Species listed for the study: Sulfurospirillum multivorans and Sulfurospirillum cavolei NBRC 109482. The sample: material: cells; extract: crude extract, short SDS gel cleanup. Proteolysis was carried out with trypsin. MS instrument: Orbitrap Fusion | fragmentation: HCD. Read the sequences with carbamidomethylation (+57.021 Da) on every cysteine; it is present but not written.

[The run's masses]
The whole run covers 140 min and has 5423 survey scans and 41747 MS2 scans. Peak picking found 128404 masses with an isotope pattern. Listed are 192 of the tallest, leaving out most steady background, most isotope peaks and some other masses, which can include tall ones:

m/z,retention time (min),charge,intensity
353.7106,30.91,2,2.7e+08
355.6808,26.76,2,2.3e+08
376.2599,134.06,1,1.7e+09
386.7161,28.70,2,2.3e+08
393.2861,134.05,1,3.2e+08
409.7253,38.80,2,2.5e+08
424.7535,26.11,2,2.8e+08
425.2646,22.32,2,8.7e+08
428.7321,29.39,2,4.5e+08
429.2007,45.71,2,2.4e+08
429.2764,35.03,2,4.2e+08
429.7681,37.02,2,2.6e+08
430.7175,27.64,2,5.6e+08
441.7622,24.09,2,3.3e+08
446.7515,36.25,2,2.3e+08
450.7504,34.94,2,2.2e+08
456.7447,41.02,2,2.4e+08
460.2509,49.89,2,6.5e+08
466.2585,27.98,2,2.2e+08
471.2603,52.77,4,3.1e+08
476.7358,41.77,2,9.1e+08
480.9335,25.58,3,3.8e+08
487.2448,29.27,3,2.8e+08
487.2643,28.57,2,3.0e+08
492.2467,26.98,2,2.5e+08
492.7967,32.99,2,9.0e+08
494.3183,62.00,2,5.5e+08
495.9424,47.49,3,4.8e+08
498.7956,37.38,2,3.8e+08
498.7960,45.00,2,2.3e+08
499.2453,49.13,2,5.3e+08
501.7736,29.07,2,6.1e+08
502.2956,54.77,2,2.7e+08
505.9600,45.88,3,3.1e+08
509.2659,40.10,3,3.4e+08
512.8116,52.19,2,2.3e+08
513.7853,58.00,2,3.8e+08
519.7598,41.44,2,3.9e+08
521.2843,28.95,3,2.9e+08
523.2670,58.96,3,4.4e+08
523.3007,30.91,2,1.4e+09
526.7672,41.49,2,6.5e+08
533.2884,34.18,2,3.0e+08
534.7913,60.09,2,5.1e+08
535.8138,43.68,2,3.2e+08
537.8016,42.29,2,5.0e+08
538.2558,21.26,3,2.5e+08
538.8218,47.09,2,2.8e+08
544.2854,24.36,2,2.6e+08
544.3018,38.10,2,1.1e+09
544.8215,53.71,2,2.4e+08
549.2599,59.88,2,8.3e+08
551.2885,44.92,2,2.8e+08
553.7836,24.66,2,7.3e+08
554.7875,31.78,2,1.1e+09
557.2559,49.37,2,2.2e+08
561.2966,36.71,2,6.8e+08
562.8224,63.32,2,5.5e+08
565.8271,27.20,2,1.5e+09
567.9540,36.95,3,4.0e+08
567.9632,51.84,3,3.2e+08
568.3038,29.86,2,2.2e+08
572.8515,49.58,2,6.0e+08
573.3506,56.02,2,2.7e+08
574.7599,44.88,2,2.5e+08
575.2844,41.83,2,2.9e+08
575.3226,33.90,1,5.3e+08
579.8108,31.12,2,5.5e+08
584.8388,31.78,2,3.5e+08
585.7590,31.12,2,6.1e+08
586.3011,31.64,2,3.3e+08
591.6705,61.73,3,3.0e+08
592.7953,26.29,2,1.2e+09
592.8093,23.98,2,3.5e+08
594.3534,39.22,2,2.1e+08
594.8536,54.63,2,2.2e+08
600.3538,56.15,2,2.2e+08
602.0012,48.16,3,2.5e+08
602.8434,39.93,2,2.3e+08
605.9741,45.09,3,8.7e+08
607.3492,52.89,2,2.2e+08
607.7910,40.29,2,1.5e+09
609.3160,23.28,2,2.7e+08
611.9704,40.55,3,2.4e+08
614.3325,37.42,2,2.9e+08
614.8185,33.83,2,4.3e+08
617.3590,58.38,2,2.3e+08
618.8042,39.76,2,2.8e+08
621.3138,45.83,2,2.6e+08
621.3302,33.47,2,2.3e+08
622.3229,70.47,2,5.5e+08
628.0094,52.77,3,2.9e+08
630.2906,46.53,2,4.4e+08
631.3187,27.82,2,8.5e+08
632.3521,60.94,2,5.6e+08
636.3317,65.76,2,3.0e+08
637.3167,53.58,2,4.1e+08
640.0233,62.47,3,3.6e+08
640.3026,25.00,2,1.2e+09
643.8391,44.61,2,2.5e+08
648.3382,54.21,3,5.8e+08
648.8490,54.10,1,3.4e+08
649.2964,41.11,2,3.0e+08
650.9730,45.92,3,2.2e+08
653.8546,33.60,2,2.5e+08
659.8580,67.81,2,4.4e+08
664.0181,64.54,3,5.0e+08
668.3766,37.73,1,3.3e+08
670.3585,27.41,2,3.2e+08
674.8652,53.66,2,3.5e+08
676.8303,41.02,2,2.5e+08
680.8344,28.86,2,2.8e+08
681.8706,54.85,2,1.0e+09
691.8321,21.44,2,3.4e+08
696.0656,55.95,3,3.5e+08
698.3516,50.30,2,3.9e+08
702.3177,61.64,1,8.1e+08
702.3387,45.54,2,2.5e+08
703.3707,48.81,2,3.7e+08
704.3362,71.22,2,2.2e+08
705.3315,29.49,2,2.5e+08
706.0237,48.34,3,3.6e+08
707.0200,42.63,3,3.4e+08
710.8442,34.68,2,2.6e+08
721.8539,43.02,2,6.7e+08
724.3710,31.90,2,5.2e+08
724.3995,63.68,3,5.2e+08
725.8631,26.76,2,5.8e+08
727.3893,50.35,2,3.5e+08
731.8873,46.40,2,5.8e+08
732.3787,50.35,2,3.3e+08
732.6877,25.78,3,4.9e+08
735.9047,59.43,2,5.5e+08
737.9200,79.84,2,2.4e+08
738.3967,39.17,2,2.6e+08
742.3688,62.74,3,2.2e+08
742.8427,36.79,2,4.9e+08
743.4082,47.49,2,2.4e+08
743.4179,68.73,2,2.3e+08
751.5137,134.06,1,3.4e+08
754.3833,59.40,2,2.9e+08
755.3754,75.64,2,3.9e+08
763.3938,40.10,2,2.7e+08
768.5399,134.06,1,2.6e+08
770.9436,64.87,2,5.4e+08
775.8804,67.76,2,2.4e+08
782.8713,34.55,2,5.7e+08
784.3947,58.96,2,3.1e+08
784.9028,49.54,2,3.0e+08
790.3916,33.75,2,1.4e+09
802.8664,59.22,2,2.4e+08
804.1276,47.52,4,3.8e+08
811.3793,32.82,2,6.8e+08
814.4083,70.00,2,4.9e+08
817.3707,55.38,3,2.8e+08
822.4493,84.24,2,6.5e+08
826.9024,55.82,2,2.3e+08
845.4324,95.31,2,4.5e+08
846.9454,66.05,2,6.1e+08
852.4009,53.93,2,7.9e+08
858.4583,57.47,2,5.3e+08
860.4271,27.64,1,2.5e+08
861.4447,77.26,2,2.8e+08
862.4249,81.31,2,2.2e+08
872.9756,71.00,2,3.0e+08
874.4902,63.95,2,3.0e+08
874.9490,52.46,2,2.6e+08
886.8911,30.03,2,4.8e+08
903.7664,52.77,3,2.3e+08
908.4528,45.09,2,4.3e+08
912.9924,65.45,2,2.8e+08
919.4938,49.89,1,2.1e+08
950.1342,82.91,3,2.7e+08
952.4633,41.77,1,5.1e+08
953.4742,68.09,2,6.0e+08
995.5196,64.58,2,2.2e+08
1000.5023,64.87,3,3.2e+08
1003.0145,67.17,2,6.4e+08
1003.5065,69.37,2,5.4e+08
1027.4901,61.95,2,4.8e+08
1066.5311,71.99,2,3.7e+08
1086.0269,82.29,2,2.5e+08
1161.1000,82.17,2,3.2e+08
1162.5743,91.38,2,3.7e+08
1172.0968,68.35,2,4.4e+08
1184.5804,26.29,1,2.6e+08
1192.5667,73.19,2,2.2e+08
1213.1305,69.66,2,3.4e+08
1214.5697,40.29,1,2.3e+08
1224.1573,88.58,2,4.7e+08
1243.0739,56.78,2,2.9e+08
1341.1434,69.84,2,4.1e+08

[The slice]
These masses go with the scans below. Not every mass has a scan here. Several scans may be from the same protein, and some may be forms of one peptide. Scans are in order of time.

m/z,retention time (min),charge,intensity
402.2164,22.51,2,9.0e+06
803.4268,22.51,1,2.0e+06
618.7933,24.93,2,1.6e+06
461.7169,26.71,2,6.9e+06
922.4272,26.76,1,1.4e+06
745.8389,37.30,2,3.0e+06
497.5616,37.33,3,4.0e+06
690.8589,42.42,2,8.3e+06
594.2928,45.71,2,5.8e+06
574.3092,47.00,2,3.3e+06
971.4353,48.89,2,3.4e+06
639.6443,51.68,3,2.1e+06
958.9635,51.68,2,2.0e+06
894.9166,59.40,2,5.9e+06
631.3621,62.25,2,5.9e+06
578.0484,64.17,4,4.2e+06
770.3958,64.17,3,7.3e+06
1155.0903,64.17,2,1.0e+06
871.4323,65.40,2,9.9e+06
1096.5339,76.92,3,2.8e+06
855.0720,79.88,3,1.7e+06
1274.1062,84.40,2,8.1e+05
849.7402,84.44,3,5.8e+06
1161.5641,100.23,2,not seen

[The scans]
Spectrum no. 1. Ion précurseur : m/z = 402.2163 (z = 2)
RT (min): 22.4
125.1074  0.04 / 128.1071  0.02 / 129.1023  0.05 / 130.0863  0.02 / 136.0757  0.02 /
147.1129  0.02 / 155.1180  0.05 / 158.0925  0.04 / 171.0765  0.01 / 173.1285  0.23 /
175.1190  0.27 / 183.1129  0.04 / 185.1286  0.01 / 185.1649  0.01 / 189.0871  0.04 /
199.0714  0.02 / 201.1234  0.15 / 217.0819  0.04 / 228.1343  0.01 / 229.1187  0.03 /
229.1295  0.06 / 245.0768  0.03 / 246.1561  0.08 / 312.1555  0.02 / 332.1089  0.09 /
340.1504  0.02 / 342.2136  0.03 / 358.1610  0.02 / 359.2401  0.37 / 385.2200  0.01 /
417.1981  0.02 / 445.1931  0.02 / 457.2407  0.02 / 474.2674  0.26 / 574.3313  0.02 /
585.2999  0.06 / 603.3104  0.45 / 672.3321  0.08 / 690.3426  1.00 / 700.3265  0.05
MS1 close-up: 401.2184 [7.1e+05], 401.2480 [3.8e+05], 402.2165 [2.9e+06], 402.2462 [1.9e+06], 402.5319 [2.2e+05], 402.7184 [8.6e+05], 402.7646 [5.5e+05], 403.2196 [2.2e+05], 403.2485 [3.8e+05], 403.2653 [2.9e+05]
Top candidate: LSEDLAR (99%)
Protein: Molybdopterin molybdenumtransferase (moeA2, A0AA86ALK5)
Fragment ions: y6 = 690.3426, y5 = 603.3104, y3 = 359.2401, y1 = 175.1190, y4 = 474.2674, a2 = 173.1285, b2 = 201.1234, internal-SED = 332.1089, y6-H2O = 672.3321, y2 = 246.1561, y2-NH3 = 229.1295, y5-H2O = 585.2999, b2-H2O = 183.1129, y1-NH3 = 158.0925, internal-SE = 217.0819, internal-SE-CO = 189.0871, internal-DL = 229.1187, y3-NH3 = 342.2136, internal-ED = 245.0768, b4 = 445.1931, internal-SE-H2O = 199.0714, y4-NH3 = 457.2407, internal-EDL-H2O = 340.1504, internal-EDL = 358.1610, b3-H2O = 312.1555, a4 = 417.1981, internal-LA = 185.1286

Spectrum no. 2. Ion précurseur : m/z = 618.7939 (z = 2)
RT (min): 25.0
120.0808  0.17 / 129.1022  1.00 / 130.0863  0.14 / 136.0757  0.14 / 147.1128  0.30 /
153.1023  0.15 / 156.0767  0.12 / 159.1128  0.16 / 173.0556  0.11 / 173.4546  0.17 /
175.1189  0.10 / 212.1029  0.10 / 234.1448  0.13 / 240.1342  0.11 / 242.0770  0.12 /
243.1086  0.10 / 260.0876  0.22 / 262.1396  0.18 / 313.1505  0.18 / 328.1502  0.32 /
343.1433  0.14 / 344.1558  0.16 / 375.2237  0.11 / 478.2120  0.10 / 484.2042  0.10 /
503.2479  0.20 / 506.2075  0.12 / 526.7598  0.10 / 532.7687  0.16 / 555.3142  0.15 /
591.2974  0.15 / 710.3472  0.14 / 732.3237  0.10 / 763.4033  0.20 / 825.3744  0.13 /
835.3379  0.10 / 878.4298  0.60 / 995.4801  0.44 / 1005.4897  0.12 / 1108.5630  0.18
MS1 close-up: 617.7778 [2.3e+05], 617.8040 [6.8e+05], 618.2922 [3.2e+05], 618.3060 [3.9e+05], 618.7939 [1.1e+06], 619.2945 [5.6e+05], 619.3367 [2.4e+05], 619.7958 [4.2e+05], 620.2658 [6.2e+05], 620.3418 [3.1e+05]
Top candidate: GDSVDMEKIDK (99%)
Protein: Outer membrane protein assembly factor BamA (SMUL_0310, A0AA86E1C2)
Fragment ions: y1-H2O = 129.1022, y7 = 878.4298, y1 = 147.1128, b3 = 260.0876, y6 = 763.4033, y2 = 262.1396, y9++ = 532.7687, y1-NH3 = 130.0863, b3-H2O = 242.0770, b2 = 173.0556, y3 = 375.2237

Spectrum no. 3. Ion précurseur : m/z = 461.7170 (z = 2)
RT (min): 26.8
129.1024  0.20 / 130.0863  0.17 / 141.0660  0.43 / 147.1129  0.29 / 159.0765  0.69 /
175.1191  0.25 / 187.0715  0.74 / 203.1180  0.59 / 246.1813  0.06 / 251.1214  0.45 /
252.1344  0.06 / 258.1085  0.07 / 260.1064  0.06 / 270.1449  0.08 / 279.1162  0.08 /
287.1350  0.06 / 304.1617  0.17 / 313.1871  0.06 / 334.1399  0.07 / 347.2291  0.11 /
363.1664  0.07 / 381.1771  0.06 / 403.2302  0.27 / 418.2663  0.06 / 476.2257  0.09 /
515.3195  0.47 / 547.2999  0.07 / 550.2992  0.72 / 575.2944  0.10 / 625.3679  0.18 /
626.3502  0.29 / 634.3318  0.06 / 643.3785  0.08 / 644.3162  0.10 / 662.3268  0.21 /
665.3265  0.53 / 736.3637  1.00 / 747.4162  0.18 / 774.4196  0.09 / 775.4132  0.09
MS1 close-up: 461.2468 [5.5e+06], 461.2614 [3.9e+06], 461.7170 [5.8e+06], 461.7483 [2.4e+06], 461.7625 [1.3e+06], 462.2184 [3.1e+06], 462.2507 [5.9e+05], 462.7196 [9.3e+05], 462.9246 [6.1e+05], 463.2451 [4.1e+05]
Top candidate: GEADFVER (99%)
Protein: Molybdopterin molybdenumtransferase (moeA2, A0AA86ALK5)
Fragment ions: y6 = 736.3637, b2 = 187.0715, y4 = 550.2992, a2 = 159.0765, y5 = 665.3265, y3 = 403.2302, y1 = 175.1191, y2 = 304.1617, internal-ADF = 334.1399, b3 = 258.1085, y2-NH3 = 287.1350
Probably mixed in: FMQPATVK, 2+, precursor 461.25. Ions: y1 = 147.1129, y2 = 246.1813, b2 = 279.1162, y3 = 347.2291, y4 = 418.2663, y5 = 515.3195, y6 = 643.3785, y7 = 774.4196

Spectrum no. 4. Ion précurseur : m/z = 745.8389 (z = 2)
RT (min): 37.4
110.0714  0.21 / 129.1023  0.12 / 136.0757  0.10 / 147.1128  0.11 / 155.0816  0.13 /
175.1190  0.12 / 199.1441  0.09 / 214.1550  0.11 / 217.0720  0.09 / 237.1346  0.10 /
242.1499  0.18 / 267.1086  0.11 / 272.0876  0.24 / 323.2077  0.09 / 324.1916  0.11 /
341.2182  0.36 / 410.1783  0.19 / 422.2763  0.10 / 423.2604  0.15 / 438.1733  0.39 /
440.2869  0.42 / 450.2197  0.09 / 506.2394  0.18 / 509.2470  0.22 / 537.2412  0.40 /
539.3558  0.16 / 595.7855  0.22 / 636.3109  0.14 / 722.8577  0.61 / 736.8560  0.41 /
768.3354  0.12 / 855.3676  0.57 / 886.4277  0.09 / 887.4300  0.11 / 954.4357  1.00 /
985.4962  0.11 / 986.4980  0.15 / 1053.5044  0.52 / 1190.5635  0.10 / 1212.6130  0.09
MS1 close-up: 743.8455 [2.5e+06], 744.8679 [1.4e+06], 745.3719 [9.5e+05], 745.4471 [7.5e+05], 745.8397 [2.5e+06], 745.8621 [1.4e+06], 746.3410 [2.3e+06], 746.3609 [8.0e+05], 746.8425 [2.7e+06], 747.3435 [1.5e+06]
Top candidate: GNEHVVSFDEAMR (99%)
Protein: Molybdopterin molybdenumtransferase (moeA2, A0AA86ALK5)
Fragment ions: y8 = 954.4357, y7 = 855.3676, y9 = 1053.5044, b5 = 537.2412, b4 = 438.1733, a5 = 509.2470, y10++ = 595.7855, imm. H = 110.0714, a4 = 410.1783, y4 = 506.2394, b6 = 636.3109, y6 = 768.3354, y1 = 175.1190, internal-EH = 267.1086, internal-HV = 237.1346, y10 = 1190.5635, internal-VV = 199.1441

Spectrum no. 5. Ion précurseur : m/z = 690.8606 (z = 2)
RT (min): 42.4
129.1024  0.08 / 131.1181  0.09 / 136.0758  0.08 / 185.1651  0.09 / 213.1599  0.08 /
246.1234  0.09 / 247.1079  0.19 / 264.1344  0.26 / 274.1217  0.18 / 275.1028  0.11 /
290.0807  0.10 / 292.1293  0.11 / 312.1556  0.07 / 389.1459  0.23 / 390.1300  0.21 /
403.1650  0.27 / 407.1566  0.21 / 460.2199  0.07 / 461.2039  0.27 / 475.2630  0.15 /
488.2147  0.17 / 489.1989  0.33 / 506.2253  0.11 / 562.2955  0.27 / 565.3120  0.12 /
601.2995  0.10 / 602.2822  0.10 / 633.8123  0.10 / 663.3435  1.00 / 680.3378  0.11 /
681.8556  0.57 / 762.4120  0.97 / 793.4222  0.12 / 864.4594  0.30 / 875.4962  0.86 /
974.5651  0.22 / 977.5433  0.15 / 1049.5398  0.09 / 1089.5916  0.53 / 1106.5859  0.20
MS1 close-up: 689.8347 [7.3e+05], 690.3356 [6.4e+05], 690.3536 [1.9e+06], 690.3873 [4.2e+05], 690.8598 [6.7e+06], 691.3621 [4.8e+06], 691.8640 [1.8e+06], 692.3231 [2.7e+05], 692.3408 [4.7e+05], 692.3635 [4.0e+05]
Top candidate: QYDVLVTSGGVSR (99%)
Protein: Molybdopterin molybdenumtransferase (moeA2, A0AA86ALK5)
Fragment ions: y7 = 663.3435, y8 = 762.4120, y9 = 875.4962, precursor-H2O++ = 681.8556, y11 = 1089.5916, b4-NH3 = 489.1989, y6 = 562.2955, a2 = 264.1344, b3-H2O = 389.1459, y10 = 974.5651, b3 = 407.1566, b3-NH3 = 390.1300, b2-H2O = 274.1217, b4-H2O = 488.2147, y5 = 475.2630, b2 = 292.1293, b2-NH3 = 275.1028, b4 = 506.2253, b5-NH3 = 602.2822, b5-H2O = 601.2995, internal-VL-CO = 185.1651, imm. Y = 136.0758, internal-VL = 213.1599

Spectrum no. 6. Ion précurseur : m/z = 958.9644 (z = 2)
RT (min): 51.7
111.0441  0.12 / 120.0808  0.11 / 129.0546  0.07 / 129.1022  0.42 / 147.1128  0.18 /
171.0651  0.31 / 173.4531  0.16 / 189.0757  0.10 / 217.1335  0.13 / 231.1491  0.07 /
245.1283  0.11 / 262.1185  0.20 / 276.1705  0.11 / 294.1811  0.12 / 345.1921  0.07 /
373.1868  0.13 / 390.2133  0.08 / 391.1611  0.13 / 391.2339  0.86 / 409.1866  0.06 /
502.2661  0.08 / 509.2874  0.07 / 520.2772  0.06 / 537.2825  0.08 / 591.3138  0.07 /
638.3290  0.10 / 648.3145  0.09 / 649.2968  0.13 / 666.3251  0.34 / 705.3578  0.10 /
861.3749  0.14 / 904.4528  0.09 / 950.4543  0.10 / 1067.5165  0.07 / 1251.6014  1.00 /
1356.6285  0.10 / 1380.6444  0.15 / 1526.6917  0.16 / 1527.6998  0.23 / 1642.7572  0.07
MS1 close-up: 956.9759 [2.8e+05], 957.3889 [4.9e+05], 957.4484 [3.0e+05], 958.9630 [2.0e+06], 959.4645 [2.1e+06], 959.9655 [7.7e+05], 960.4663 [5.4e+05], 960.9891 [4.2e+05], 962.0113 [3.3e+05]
Top candidate: KFNFEPSYAQNAEPFK (99%)
Protein: Molybdopterin molybdenumtransferase (moeA2, A0AA86ALK5)
Fragment ions: y11 = 1251.6014, y3 = 391.2339, y1-H2O = 129.1022, b5 = 666.3251, y13 = 1527.6998, internal-FN = 262.1185, y1 = 147.1128, b13 = 1526.6917, y12 = 1380.6444, internal-NFE = 391.1611, b5-NH3 = 649.2968, b3-NH3 = 373.1868, internal-PF-CO = 217.1335, y2 = 294.1811, b2 = 276.1705, internal-PF = 245.1283, imm. F = 120.0808, precursor-NH3++ = 950.4543, a5 = 638.3290, y6 = 705.3578, y8 = 904.4528, b5-H2O = 648.3145, y4-H2O = 502.2661, b4 = 537.2825, b3 = 390.2133, a4 = 509.2874, y5 = 591.3138, y9 = 1067.5165, internal-FNF = 409.1866, y4 = 520.2772

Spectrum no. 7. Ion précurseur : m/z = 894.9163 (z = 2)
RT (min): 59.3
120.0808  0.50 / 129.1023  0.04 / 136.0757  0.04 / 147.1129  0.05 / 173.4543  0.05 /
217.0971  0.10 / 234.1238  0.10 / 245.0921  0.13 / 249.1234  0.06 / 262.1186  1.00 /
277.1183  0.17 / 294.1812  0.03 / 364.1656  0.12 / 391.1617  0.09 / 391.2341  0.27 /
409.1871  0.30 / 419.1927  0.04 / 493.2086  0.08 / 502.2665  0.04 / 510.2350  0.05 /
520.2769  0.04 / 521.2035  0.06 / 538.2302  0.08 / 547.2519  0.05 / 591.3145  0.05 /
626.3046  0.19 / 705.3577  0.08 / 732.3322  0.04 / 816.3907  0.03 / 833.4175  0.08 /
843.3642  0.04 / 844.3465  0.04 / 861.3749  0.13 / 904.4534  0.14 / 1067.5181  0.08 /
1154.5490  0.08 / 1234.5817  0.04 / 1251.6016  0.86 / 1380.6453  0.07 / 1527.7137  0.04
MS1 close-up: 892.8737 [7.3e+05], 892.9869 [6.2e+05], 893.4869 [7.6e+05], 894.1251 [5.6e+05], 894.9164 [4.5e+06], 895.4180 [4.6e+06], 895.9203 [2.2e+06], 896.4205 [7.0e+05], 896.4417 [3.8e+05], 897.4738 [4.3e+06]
Relative to scan 6, the neutral mass is about 128.10 Da lighter. Shared peaks include scan 6's y4, y5, y6, y8, y9, y11, y12 and y13. Shifted by that mass: scan 6's b3 to 262.1186 (b2 here), b4 to 409.1871 (b3 here), b5 to 538.2302 (b4 here).
Top candidate: FNFEPSYAQNAEPFK (99%)
Protein: Molybdopterin molybdenumtransferase (moeA2, A0AA86ALK5)
Fragment ions: b2 = 262.1186, y11 = 1251.6016, imm. F = 120.0808, b3 = 409.1871, y3 = 391.2341, y11++ = 626.3046, internal-FE = 277.1183, y8 = 904.4534, b2-NH3 = 245.0921, a2 = 234.1238, internal-NFE = 391.1617, y10 = 1154.5490, y9 = 1067.5181, y6 = 705.3577, y7 = 833.4175, b4 = 538.2302, y12 = 1380.6453, b4-NH3 = 521.2035, internal-FE-CO = 249.1234, a4 = 510.2350, y5 = 591.3145, y1 = 147.1129, internal-PSYAQ = 547.2519, y1-H2O = 129.1023, y13 = 1527.7137, y4 = 520.2769, y4-H2O = 502.2665, y11-NH3 = 1234.5817, imm. Y = 136.0757, internal-PSYA = 419.1927, y2 = 294.1812, y7-NH3 = 816.3907

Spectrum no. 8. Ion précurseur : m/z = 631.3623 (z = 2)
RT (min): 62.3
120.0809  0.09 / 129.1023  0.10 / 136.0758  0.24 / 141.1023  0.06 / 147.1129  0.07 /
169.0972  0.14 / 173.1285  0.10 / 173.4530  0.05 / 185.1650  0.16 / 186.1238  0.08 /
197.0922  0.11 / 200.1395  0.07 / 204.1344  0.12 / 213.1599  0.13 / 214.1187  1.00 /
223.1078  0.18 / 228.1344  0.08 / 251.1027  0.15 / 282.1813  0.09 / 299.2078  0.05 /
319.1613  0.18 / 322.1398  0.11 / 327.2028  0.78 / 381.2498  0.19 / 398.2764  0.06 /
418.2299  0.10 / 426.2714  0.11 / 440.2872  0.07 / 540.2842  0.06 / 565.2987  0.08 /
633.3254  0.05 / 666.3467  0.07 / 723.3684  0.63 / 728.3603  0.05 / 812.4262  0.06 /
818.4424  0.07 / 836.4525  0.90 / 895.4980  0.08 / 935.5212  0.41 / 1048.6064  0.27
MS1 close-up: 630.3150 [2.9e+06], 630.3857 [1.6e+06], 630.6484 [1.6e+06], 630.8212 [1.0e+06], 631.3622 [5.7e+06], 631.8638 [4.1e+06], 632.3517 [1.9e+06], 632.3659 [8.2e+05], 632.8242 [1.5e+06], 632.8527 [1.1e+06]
Top candidate: VNLVLGTFVDGK (99%)
Protein: Molybdopterin molybdenumtransferase (moeA2, A0AA86ALK5)
Fragment ions: b2 = 214.1187, y8 = 836.4525, b3 = 327.2028, y7 = 723.3684, y9 = 935.5212, y10 = 1048.6064, y3 = 319.1613, internal-LV-CO = 185.1650, internal-LV = 213.1599, y2 = 204.1344, b4 = 426.2714, b2-NH3 = 197.0922, y1-H2O = 129.1023, y4 = 418.2299, imm. F = 120.0809, y5 = 565.2987, internal-NL = 228.1344, a2 = 186.1238, y6 = 666.3467, y1 = 147.1129, internal-NLVL = 440.2872, y8-H2O = 818.4424, internal-NL-CO = 200.1395, a4 = 398.2764, a3 = 299.2078

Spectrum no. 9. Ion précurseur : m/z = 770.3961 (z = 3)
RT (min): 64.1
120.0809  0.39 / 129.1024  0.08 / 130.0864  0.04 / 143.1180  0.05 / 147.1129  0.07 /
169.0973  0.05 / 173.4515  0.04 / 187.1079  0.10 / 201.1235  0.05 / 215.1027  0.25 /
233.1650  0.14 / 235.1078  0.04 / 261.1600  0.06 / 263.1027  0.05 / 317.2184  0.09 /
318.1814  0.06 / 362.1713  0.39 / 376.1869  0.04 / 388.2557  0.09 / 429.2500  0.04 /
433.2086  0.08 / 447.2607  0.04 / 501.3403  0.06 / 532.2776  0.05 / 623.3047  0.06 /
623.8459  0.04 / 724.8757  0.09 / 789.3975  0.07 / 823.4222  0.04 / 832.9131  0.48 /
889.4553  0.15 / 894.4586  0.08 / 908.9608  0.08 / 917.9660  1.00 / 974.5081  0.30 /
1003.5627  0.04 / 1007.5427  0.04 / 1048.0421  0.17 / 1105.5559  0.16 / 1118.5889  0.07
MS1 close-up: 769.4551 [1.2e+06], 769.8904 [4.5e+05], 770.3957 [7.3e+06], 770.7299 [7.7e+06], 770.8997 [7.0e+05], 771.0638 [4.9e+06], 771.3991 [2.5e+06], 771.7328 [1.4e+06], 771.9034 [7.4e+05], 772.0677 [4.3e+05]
Top candidate: VDFLGISESDKDEMNKLAGIK (99%)
Protein: Outer membrane protein assembly factor BamA (SMUL_0310, A0AA86E1C2)
Fragment ions: y17++ = 917.9660, y15++ = 832.9131, imm. F = 120.0809, b3 = 362.1713, y18++ = 974.5081, b2 = 215.1027, y19++ = 1048.0421, y20++ = 1105.5559, y16++ = 889.4553, internal-FL-CO = 233.1650, a2 = 187.1079, y4 = 388.2557, y3 = 317.2184, y13++ = 724.8757, internal-DFLG = 433.2086, y1-H2O = 129.1024, y17-H2O++ = 908.9608, y14++ = 789.3975, y1 = 147.1129, y10 = 1118.5889, internal-FL = 261.1600, y5 = 501.3403, internal-FLG = 318.1814, internal-DF = 263.1027, b5 = 532.2776, internal-IS = 201.1235, internal-DF-CO = 235.1078, y9 = 1003.5627, y11++ = 623.8459, y1-NH3 = 130.0864, y8-NH3++ = 429.2500
Probably mixed in: EVFSAIASLPSEYK, 2+, precursor 770.90. Ions: b3 = 376.1869, y5 = 623.3047, y7 = 823.4222, y8 = 894.4586, y9 = 1007.5427

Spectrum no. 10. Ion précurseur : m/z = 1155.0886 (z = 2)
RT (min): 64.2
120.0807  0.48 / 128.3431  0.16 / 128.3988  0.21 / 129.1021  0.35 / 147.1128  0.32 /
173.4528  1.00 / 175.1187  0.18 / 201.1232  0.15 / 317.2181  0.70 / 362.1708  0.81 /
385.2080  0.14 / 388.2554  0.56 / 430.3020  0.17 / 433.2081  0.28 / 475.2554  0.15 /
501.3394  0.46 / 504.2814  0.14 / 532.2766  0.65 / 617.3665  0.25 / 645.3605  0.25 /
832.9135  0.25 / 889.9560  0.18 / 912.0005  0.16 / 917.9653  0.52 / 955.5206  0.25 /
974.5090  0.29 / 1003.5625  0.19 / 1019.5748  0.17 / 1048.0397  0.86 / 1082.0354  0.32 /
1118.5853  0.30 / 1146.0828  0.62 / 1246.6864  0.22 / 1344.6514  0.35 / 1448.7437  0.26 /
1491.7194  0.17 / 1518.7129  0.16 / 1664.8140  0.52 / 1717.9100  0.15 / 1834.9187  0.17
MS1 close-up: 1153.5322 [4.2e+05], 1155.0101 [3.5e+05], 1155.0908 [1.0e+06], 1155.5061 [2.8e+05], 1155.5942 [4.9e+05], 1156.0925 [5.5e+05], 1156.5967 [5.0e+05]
Same neutral mass as scan 9, in a different charge state and at about the same time. Shared peaks include that scan's y4, y5, y9, y10, y15++, y17++, y18++ and y19++.
Top candidate: VDFLGISESDKDEMNKLAGIK (99%)
Protein: Outer membrane protein assembly factor BamA (SMUL_0310, A0AA86E1C2)
Fragment ions: y19++ = 1048.0397, b3 = 362.1708, y3 = 317.2181, b5 = 532.2766, precursor-H2O++ = 1146.0828, y4 = 388.2554, y17++ = 917.9653, y15 = 1664.8140, imm. F = 120.0807, y5 = 501.3394, y1-H2O = 129.1021, b20++ = 1082.0354, y1 = 147.1128, y10 = 1118.5853, y18++ = 974.5090, internal-DFLG = 433.2081, y13 = 1448.7437, y15++ = 832.9135, b6 = 645.3605, a6 = 617.3665, y11 = 1246.6864, y9 = 1003.5625, y17 = 1834.9187, b4 = 475.2554, internal-IS = 201.1232, a5 = 504.2814

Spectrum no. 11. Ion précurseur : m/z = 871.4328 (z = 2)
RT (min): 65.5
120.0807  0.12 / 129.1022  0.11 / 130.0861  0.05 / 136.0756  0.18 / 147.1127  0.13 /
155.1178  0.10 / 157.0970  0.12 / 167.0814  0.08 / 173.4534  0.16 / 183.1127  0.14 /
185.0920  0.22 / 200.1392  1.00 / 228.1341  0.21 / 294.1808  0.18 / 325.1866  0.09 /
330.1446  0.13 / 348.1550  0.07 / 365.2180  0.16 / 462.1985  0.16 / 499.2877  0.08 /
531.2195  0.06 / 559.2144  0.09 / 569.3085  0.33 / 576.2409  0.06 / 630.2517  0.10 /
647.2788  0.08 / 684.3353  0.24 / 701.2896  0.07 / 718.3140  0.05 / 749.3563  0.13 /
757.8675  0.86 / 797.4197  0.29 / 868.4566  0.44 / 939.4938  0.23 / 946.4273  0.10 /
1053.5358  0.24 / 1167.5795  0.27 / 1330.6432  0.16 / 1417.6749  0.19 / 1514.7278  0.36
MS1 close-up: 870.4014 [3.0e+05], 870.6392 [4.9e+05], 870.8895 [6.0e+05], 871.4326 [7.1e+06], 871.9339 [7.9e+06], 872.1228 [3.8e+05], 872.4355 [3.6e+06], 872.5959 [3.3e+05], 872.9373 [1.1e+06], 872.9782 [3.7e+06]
Top candidate: NLPSYNNAALDGFAFK (99%)
Protein: Molybdopterin molybdenumtransferase (moeA2, A0AA86ALK5)
Fragment ions: a2 = 200.1392, y14++ = 757.8675, y8 = 868.4566, y14 = 1514.7278, y5 = 569.3085, y7 = 797.4197, y11 = 1167.5795, y6 = 684.3353, y10 = 1053.5358, y9 = 939.4938, internal-PS = 185.0920, b2 = 228.1341, y13 = 1417.6749, imm. Y = 136.0756, y2 = 294.1808, internal-PSYN = 462.1985, y3 = 365.2180, y12 = 1330.6432, y14-NH3++ = 749.3563, y1 = 147.1127, internal-PSY-H2O = 330.1446, imm. F = 120.0807, internal-PS-CO = 157.0970, y1-H2O = 129.1022, b3 = 325.1866, internal-PS-H2O = 167.0814, internal-PSYNNA = 647.2788, internal-PSY = 348.1550, internal-PSYNN = 576.2409, y1-NH3 = 130.0861

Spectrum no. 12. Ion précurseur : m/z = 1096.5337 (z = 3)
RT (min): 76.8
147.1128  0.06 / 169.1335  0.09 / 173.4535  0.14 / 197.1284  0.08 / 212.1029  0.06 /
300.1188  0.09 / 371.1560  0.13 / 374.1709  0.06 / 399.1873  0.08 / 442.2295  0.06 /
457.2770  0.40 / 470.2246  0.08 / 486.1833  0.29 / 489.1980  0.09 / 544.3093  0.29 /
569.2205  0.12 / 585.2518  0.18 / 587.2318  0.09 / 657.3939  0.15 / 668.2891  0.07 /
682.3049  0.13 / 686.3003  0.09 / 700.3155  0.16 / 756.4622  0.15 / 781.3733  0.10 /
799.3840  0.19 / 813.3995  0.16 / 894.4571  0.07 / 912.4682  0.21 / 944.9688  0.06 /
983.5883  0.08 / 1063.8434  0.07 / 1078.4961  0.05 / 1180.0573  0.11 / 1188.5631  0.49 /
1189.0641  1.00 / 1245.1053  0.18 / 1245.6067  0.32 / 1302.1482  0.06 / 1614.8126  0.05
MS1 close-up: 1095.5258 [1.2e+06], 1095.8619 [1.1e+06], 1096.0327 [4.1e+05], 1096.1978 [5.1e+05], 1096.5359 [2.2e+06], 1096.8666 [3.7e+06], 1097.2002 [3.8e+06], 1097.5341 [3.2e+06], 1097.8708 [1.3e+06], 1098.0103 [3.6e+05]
Top candidate: VPSDADTIIPFEDCLSYDEHNIVLSPNVK (98%)
Protein: Molybdopterin molybdenumtransferase (moeA2, A0AA86ALK5)
Fragment ions: y20++ iso1 = 1189.0641, y20++ = 1188.5631, y4 = 457.2770, y21++ iso1 = 1245.6067, internal-PSDAD = 486.1833, y5 = 544.3093, b9 = 912.4682, b8 = 799.3840, y21++ = 1245.1053, b6 = 585.2518, y6 = 657.3939, y7 = 756.4622, internal-PSDA = 371.1560, y20-NH3++ = 1180.0573, b8-H2O = 781.3733, internal-PSD = 300.1188, a2 = 169.1335, internal-PSDADT = 587.2318, b7 = 686.3003, internal-PFED = 489.1980, b2 = 197.1284, b5 = 470.2246, y9 = 983.5883, b4 = 399.1873, b7-H2O = 668.2891, b9-H2O = 894.4571, a5 = 442.2295, internal-PFE = 374.1709, y1 = 147.1128, internal-PN = 212.1029, y14 = 1614.8126

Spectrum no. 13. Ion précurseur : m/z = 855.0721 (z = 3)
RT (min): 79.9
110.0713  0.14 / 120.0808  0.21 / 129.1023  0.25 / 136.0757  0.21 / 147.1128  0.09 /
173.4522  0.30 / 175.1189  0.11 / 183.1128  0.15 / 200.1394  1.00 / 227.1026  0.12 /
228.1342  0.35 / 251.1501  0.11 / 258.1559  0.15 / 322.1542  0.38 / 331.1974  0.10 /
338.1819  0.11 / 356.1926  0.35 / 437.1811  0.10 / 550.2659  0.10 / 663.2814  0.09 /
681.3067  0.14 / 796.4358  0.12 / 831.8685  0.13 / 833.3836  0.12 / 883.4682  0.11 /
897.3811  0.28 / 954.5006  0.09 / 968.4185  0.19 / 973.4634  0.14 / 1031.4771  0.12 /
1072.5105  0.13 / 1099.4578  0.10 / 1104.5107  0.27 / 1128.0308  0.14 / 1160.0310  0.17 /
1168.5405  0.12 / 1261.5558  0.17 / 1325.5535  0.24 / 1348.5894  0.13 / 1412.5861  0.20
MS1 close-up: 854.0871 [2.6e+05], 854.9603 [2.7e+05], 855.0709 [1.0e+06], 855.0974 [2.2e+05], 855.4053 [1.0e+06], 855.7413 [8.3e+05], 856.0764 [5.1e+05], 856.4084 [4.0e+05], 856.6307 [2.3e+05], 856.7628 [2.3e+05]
Top candidate: NLQFDGLIHLSPEMASEMIDM[+15.9949]R (99%)
Protein: Outer membrane protein assembly factor BamA (SMUL_0310, A0AA86E1C2)
Fragment ions: a2 = 200.1394, y2 = 322.1542, b2 = 228.1342, b3 = 356.1926, y7 = 897.3811, y19++ = 1104.5107, y11 = 1325.5535, imm. F = 120.0808, y12 = 1412.5861, y8 = 968.4185, y20-NH3++ = 1160.0310, y11-CH4SO = 1261.5558, y2-CH4SO = 258.1559, imm. H = 110.0713, y5 = 681.3067, y17++ = 973.4634, y12-CH4SO = 1348.5894, y19-CH4SO++ = 1072.5105, y14++ = 831.8685, y20++ = 1168.5405, y7-CH4SO = 833.3836, internal-PE = 227.1026, b8-H2O = 883.4682, internal-IH = 251.1501, b3-H2O = 338.1819, y1 = 175.1189, y3 = 437.1811, y4 = 550.2659, y9 = 1099.4578, y11++ = 663.2814

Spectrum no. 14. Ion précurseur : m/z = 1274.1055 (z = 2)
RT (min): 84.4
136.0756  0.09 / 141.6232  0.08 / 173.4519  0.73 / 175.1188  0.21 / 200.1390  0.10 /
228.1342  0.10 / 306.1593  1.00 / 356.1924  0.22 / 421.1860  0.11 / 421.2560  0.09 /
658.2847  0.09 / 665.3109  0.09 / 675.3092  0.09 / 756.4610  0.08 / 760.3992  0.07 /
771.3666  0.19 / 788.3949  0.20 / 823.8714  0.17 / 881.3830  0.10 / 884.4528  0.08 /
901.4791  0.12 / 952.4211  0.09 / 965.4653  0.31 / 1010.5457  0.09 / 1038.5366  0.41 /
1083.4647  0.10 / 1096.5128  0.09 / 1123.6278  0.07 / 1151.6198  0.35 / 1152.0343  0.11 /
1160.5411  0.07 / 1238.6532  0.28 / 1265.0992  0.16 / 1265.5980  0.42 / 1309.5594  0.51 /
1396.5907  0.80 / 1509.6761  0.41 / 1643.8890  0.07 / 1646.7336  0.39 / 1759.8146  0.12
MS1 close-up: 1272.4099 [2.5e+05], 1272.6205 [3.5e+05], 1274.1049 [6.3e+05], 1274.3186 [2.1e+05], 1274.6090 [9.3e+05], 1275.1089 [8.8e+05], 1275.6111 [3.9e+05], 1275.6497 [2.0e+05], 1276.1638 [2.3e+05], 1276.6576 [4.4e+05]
Compared with scan 13, this peptide measures about 16.00 Da lighter. Shared peaks include scan 13's b2, b3 and y1. Shifted by that mass: that scan's y2 to 306.1593, y3 to 421.1860, y5 to 665.3109, y7 to 881.3830, y8 to 952.4211.
Top candidate: NLQFDGLIHLSPEMASEMIDMR (99%)
Protein: Outer membrane protein assembly factor BamA (SMUL_0310, A0AA86E1C2)
Fragment ions: y2 = 306.1593, y12 = 1396.5907, y11 = 1309.5594, precursor-NH3++ = 1265.5980, b9 = 1038.5366, y13 = 1509.6761, y14 = 1646.7336, b10 = 1151.6198, y17++ = 965.4653, b11 = 1238.6532, b3 = 356.1924, y1 = 175.1188, b7 = 788.3949, b7-NH3 = 771.3666, y14++ = 823.8714, precursor-H2O++ = 1265.0992, y15 = 1759.8146, b8 = 901.4791, y3 = 421.1860, y20-NH3++ = 1152.0343, b2 = 228.1342, y7 = 881.3830, y9 = 1083.4647, a2 = 200.1390, y19++ = 1096.5128, y8 = 952.4211, b6 = 675.3092, a9 = 1010.5457, internal-GLIH = 421.2560, y5 = 665.3109, b6-NH3 = 658.2847, b8-NH3 = 884.4528, a7 = 760.3992, y20++ = 1160.5411, a10 = 1123.6278

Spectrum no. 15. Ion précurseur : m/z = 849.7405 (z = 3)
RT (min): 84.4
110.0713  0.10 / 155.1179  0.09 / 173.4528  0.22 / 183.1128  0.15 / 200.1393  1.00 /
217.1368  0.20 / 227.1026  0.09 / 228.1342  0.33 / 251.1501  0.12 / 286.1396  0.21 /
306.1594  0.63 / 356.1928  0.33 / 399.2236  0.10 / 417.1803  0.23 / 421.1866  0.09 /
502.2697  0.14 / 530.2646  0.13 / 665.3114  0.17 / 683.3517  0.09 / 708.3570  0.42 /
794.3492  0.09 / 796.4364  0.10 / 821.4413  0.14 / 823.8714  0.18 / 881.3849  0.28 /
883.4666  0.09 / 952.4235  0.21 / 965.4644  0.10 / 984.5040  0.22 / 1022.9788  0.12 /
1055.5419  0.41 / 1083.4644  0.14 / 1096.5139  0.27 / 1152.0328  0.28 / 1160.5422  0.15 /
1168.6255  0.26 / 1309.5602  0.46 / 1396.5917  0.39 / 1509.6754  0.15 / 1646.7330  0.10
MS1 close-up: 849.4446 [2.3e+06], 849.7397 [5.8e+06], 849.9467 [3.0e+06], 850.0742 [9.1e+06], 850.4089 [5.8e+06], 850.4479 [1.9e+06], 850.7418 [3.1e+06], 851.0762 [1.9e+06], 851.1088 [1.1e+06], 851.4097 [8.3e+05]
Same neutral mass as scan 14, in a different charge state and at about the same time. Shared peaks include that scan's y11, y12, y13, y14, y14++, y17++, y19++ and y20++.
Top candidate: NLQFDGLIHLSPEMASEMIDMR (99%)
Protein: Outer membrane protein assembly factor BamA (SMUL_0310, A0AA86E1C2)
Fragment ions: a2 = 200.1393, y2 = 306.1594, y11 = 1309.5602, y12 = 1396.5917, b2 = 228.1342, b3 = 356.1928, y20-NH3++ = 1152.0328, y7 = 881.3849, y19++ = 1096.5139, internal-DGL = 286.1396, y8 = 952.4235, y14++ = 823.8714, y5 = 665.3114, y20++ = 1160.5422, y13 = 1509.6754, y9 = 1083.4644, y18++ = 1022.9788, internal-IH = 251.1501, internal-DGLI = 399.2236, imm. H = 110.0713, y14 = 1646.7330, y17++ = 965.4644, y6 = 794.3492, internal-PE = 227.1026, b8-H2O = 883.4666, y3 = 421.1866

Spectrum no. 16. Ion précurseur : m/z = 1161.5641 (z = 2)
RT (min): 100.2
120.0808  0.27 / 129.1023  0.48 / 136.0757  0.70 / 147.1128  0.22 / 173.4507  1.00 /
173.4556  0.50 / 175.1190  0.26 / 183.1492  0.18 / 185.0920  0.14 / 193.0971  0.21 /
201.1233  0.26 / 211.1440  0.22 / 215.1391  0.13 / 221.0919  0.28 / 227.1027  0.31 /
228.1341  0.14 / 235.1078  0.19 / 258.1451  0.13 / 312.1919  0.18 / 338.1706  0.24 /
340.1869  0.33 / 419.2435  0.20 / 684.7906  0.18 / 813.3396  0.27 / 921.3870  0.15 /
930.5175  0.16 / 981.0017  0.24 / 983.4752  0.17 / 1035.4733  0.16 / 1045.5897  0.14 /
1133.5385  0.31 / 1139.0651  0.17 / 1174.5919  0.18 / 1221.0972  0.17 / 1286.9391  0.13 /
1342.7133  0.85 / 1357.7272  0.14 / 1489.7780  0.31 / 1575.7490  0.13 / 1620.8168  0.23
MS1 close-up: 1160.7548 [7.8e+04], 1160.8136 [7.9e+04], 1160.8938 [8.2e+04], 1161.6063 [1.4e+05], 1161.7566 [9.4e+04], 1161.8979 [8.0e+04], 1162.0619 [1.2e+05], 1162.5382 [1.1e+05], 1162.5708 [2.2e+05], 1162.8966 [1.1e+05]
Top candidate: VTLCGSKALDYDDVEPNIANK (25%)
Protein: a variant or close relative of Outer membrane protein assembly factor BamA (SMUL_0310, A0AA86E1C2), if the peptide is right
Fragment ions: imm. Y = 136.0757, y1-H2O = 129.1023, b2 = 201.1233, y1 = 147.1128, b9 = 930.5175

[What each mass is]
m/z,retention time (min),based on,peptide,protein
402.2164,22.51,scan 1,LSEDLAR,moeA2
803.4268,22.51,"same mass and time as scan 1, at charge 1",LSEDLAR,moeA2
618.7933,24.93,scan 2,GDSVDMEKIDK,Outer membrane protein assembly factor BamA (A0AA86E1C2)
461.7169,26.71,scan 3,GEADFVER,moeA2
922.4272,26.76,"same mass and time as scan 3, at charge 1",GEADFVER,moeA2
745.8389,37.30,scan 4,GNEHVVSFDEAMR,moeA2
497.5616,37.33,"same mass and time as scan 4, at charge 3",GNEHVVSFDEAMR,moeA2
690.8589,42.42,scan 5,QYDVLVTSGGVSR,moeA2
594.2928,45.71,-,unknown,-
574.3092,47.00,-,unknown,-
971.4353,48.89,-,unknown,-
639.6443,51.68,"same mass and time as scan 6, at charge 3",KFNFEPSYAQNAEPFK,moeA2
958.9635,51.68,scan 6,KFNFEPSYAQNAEPFK,moeA2
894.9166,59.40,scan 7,FNFEPSYAQNAEPFK,moeA2
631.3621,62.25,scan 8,VNLVLGTFVDGK,moeA2
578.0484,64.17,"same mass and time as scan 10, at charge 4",VDFLGISESDKDEMNKLAGIK,Outer membrane protein assembly factor BamA (A0AA86E1C2)
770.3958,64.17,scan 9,VDFLGISESDKDEMNKLAGIK,Outer membrane protein assembly factor BamA (A0AA86E1C2)
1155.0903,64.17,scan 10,VDFLGISESDKDEMNKLAGIK,Outer membrane protein assembly factor BamA (A0AA86E1C2)
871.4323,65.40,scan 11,NLPSYNNAALDGFAFK,moeA2
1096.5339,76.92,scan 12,VPSDADTIIPFEDCLSYDEHNIVLSPNVK,moeA2
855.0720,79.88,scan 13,NLQFDGLIHLSPEMASEMIDM[+15.9949]R,Outer membrane protein assembly factor BamA (A0AA86E1C2)
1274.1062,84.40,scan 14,NLQFDGLIHLSPEMASEMIDMR,Outer membrane protein assembly factor BamA (A0AA86E1C2)
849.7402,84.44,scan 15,NLQFDGLIHLSPEMASEMIDMR,Outer membrane protein assembly factor BamA (A0AA86E1C2)
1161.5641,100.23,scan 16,VTLCGSKALDYDDVEPNIANK (only a guess),"a variant or close relative of Outer membrane protein assembly factor BamA (A0AA86E1C2), if the peptide is right"

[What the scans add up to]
- Scans 1, 3, 4, 5, 6, 7, 8, 11 and 12: 9 peptides of Molybdopterin molybdenumtransferase (moeA2, A0AA86ALK5). These scans cover residues 2-21, 48-63, 101-129, 240-260, 322-337 and 343-354 of its 398 residues.
- Scans 2, 9, 10, 13, 14 and 15: 3 peptides of Outer membrane protein assembly factor BamA (SMUL_0310, A0AA86E1C2). These scans cover residues 22-43, 45-55 and 92-112 of its 748 residues. Scan 16 may belong here too.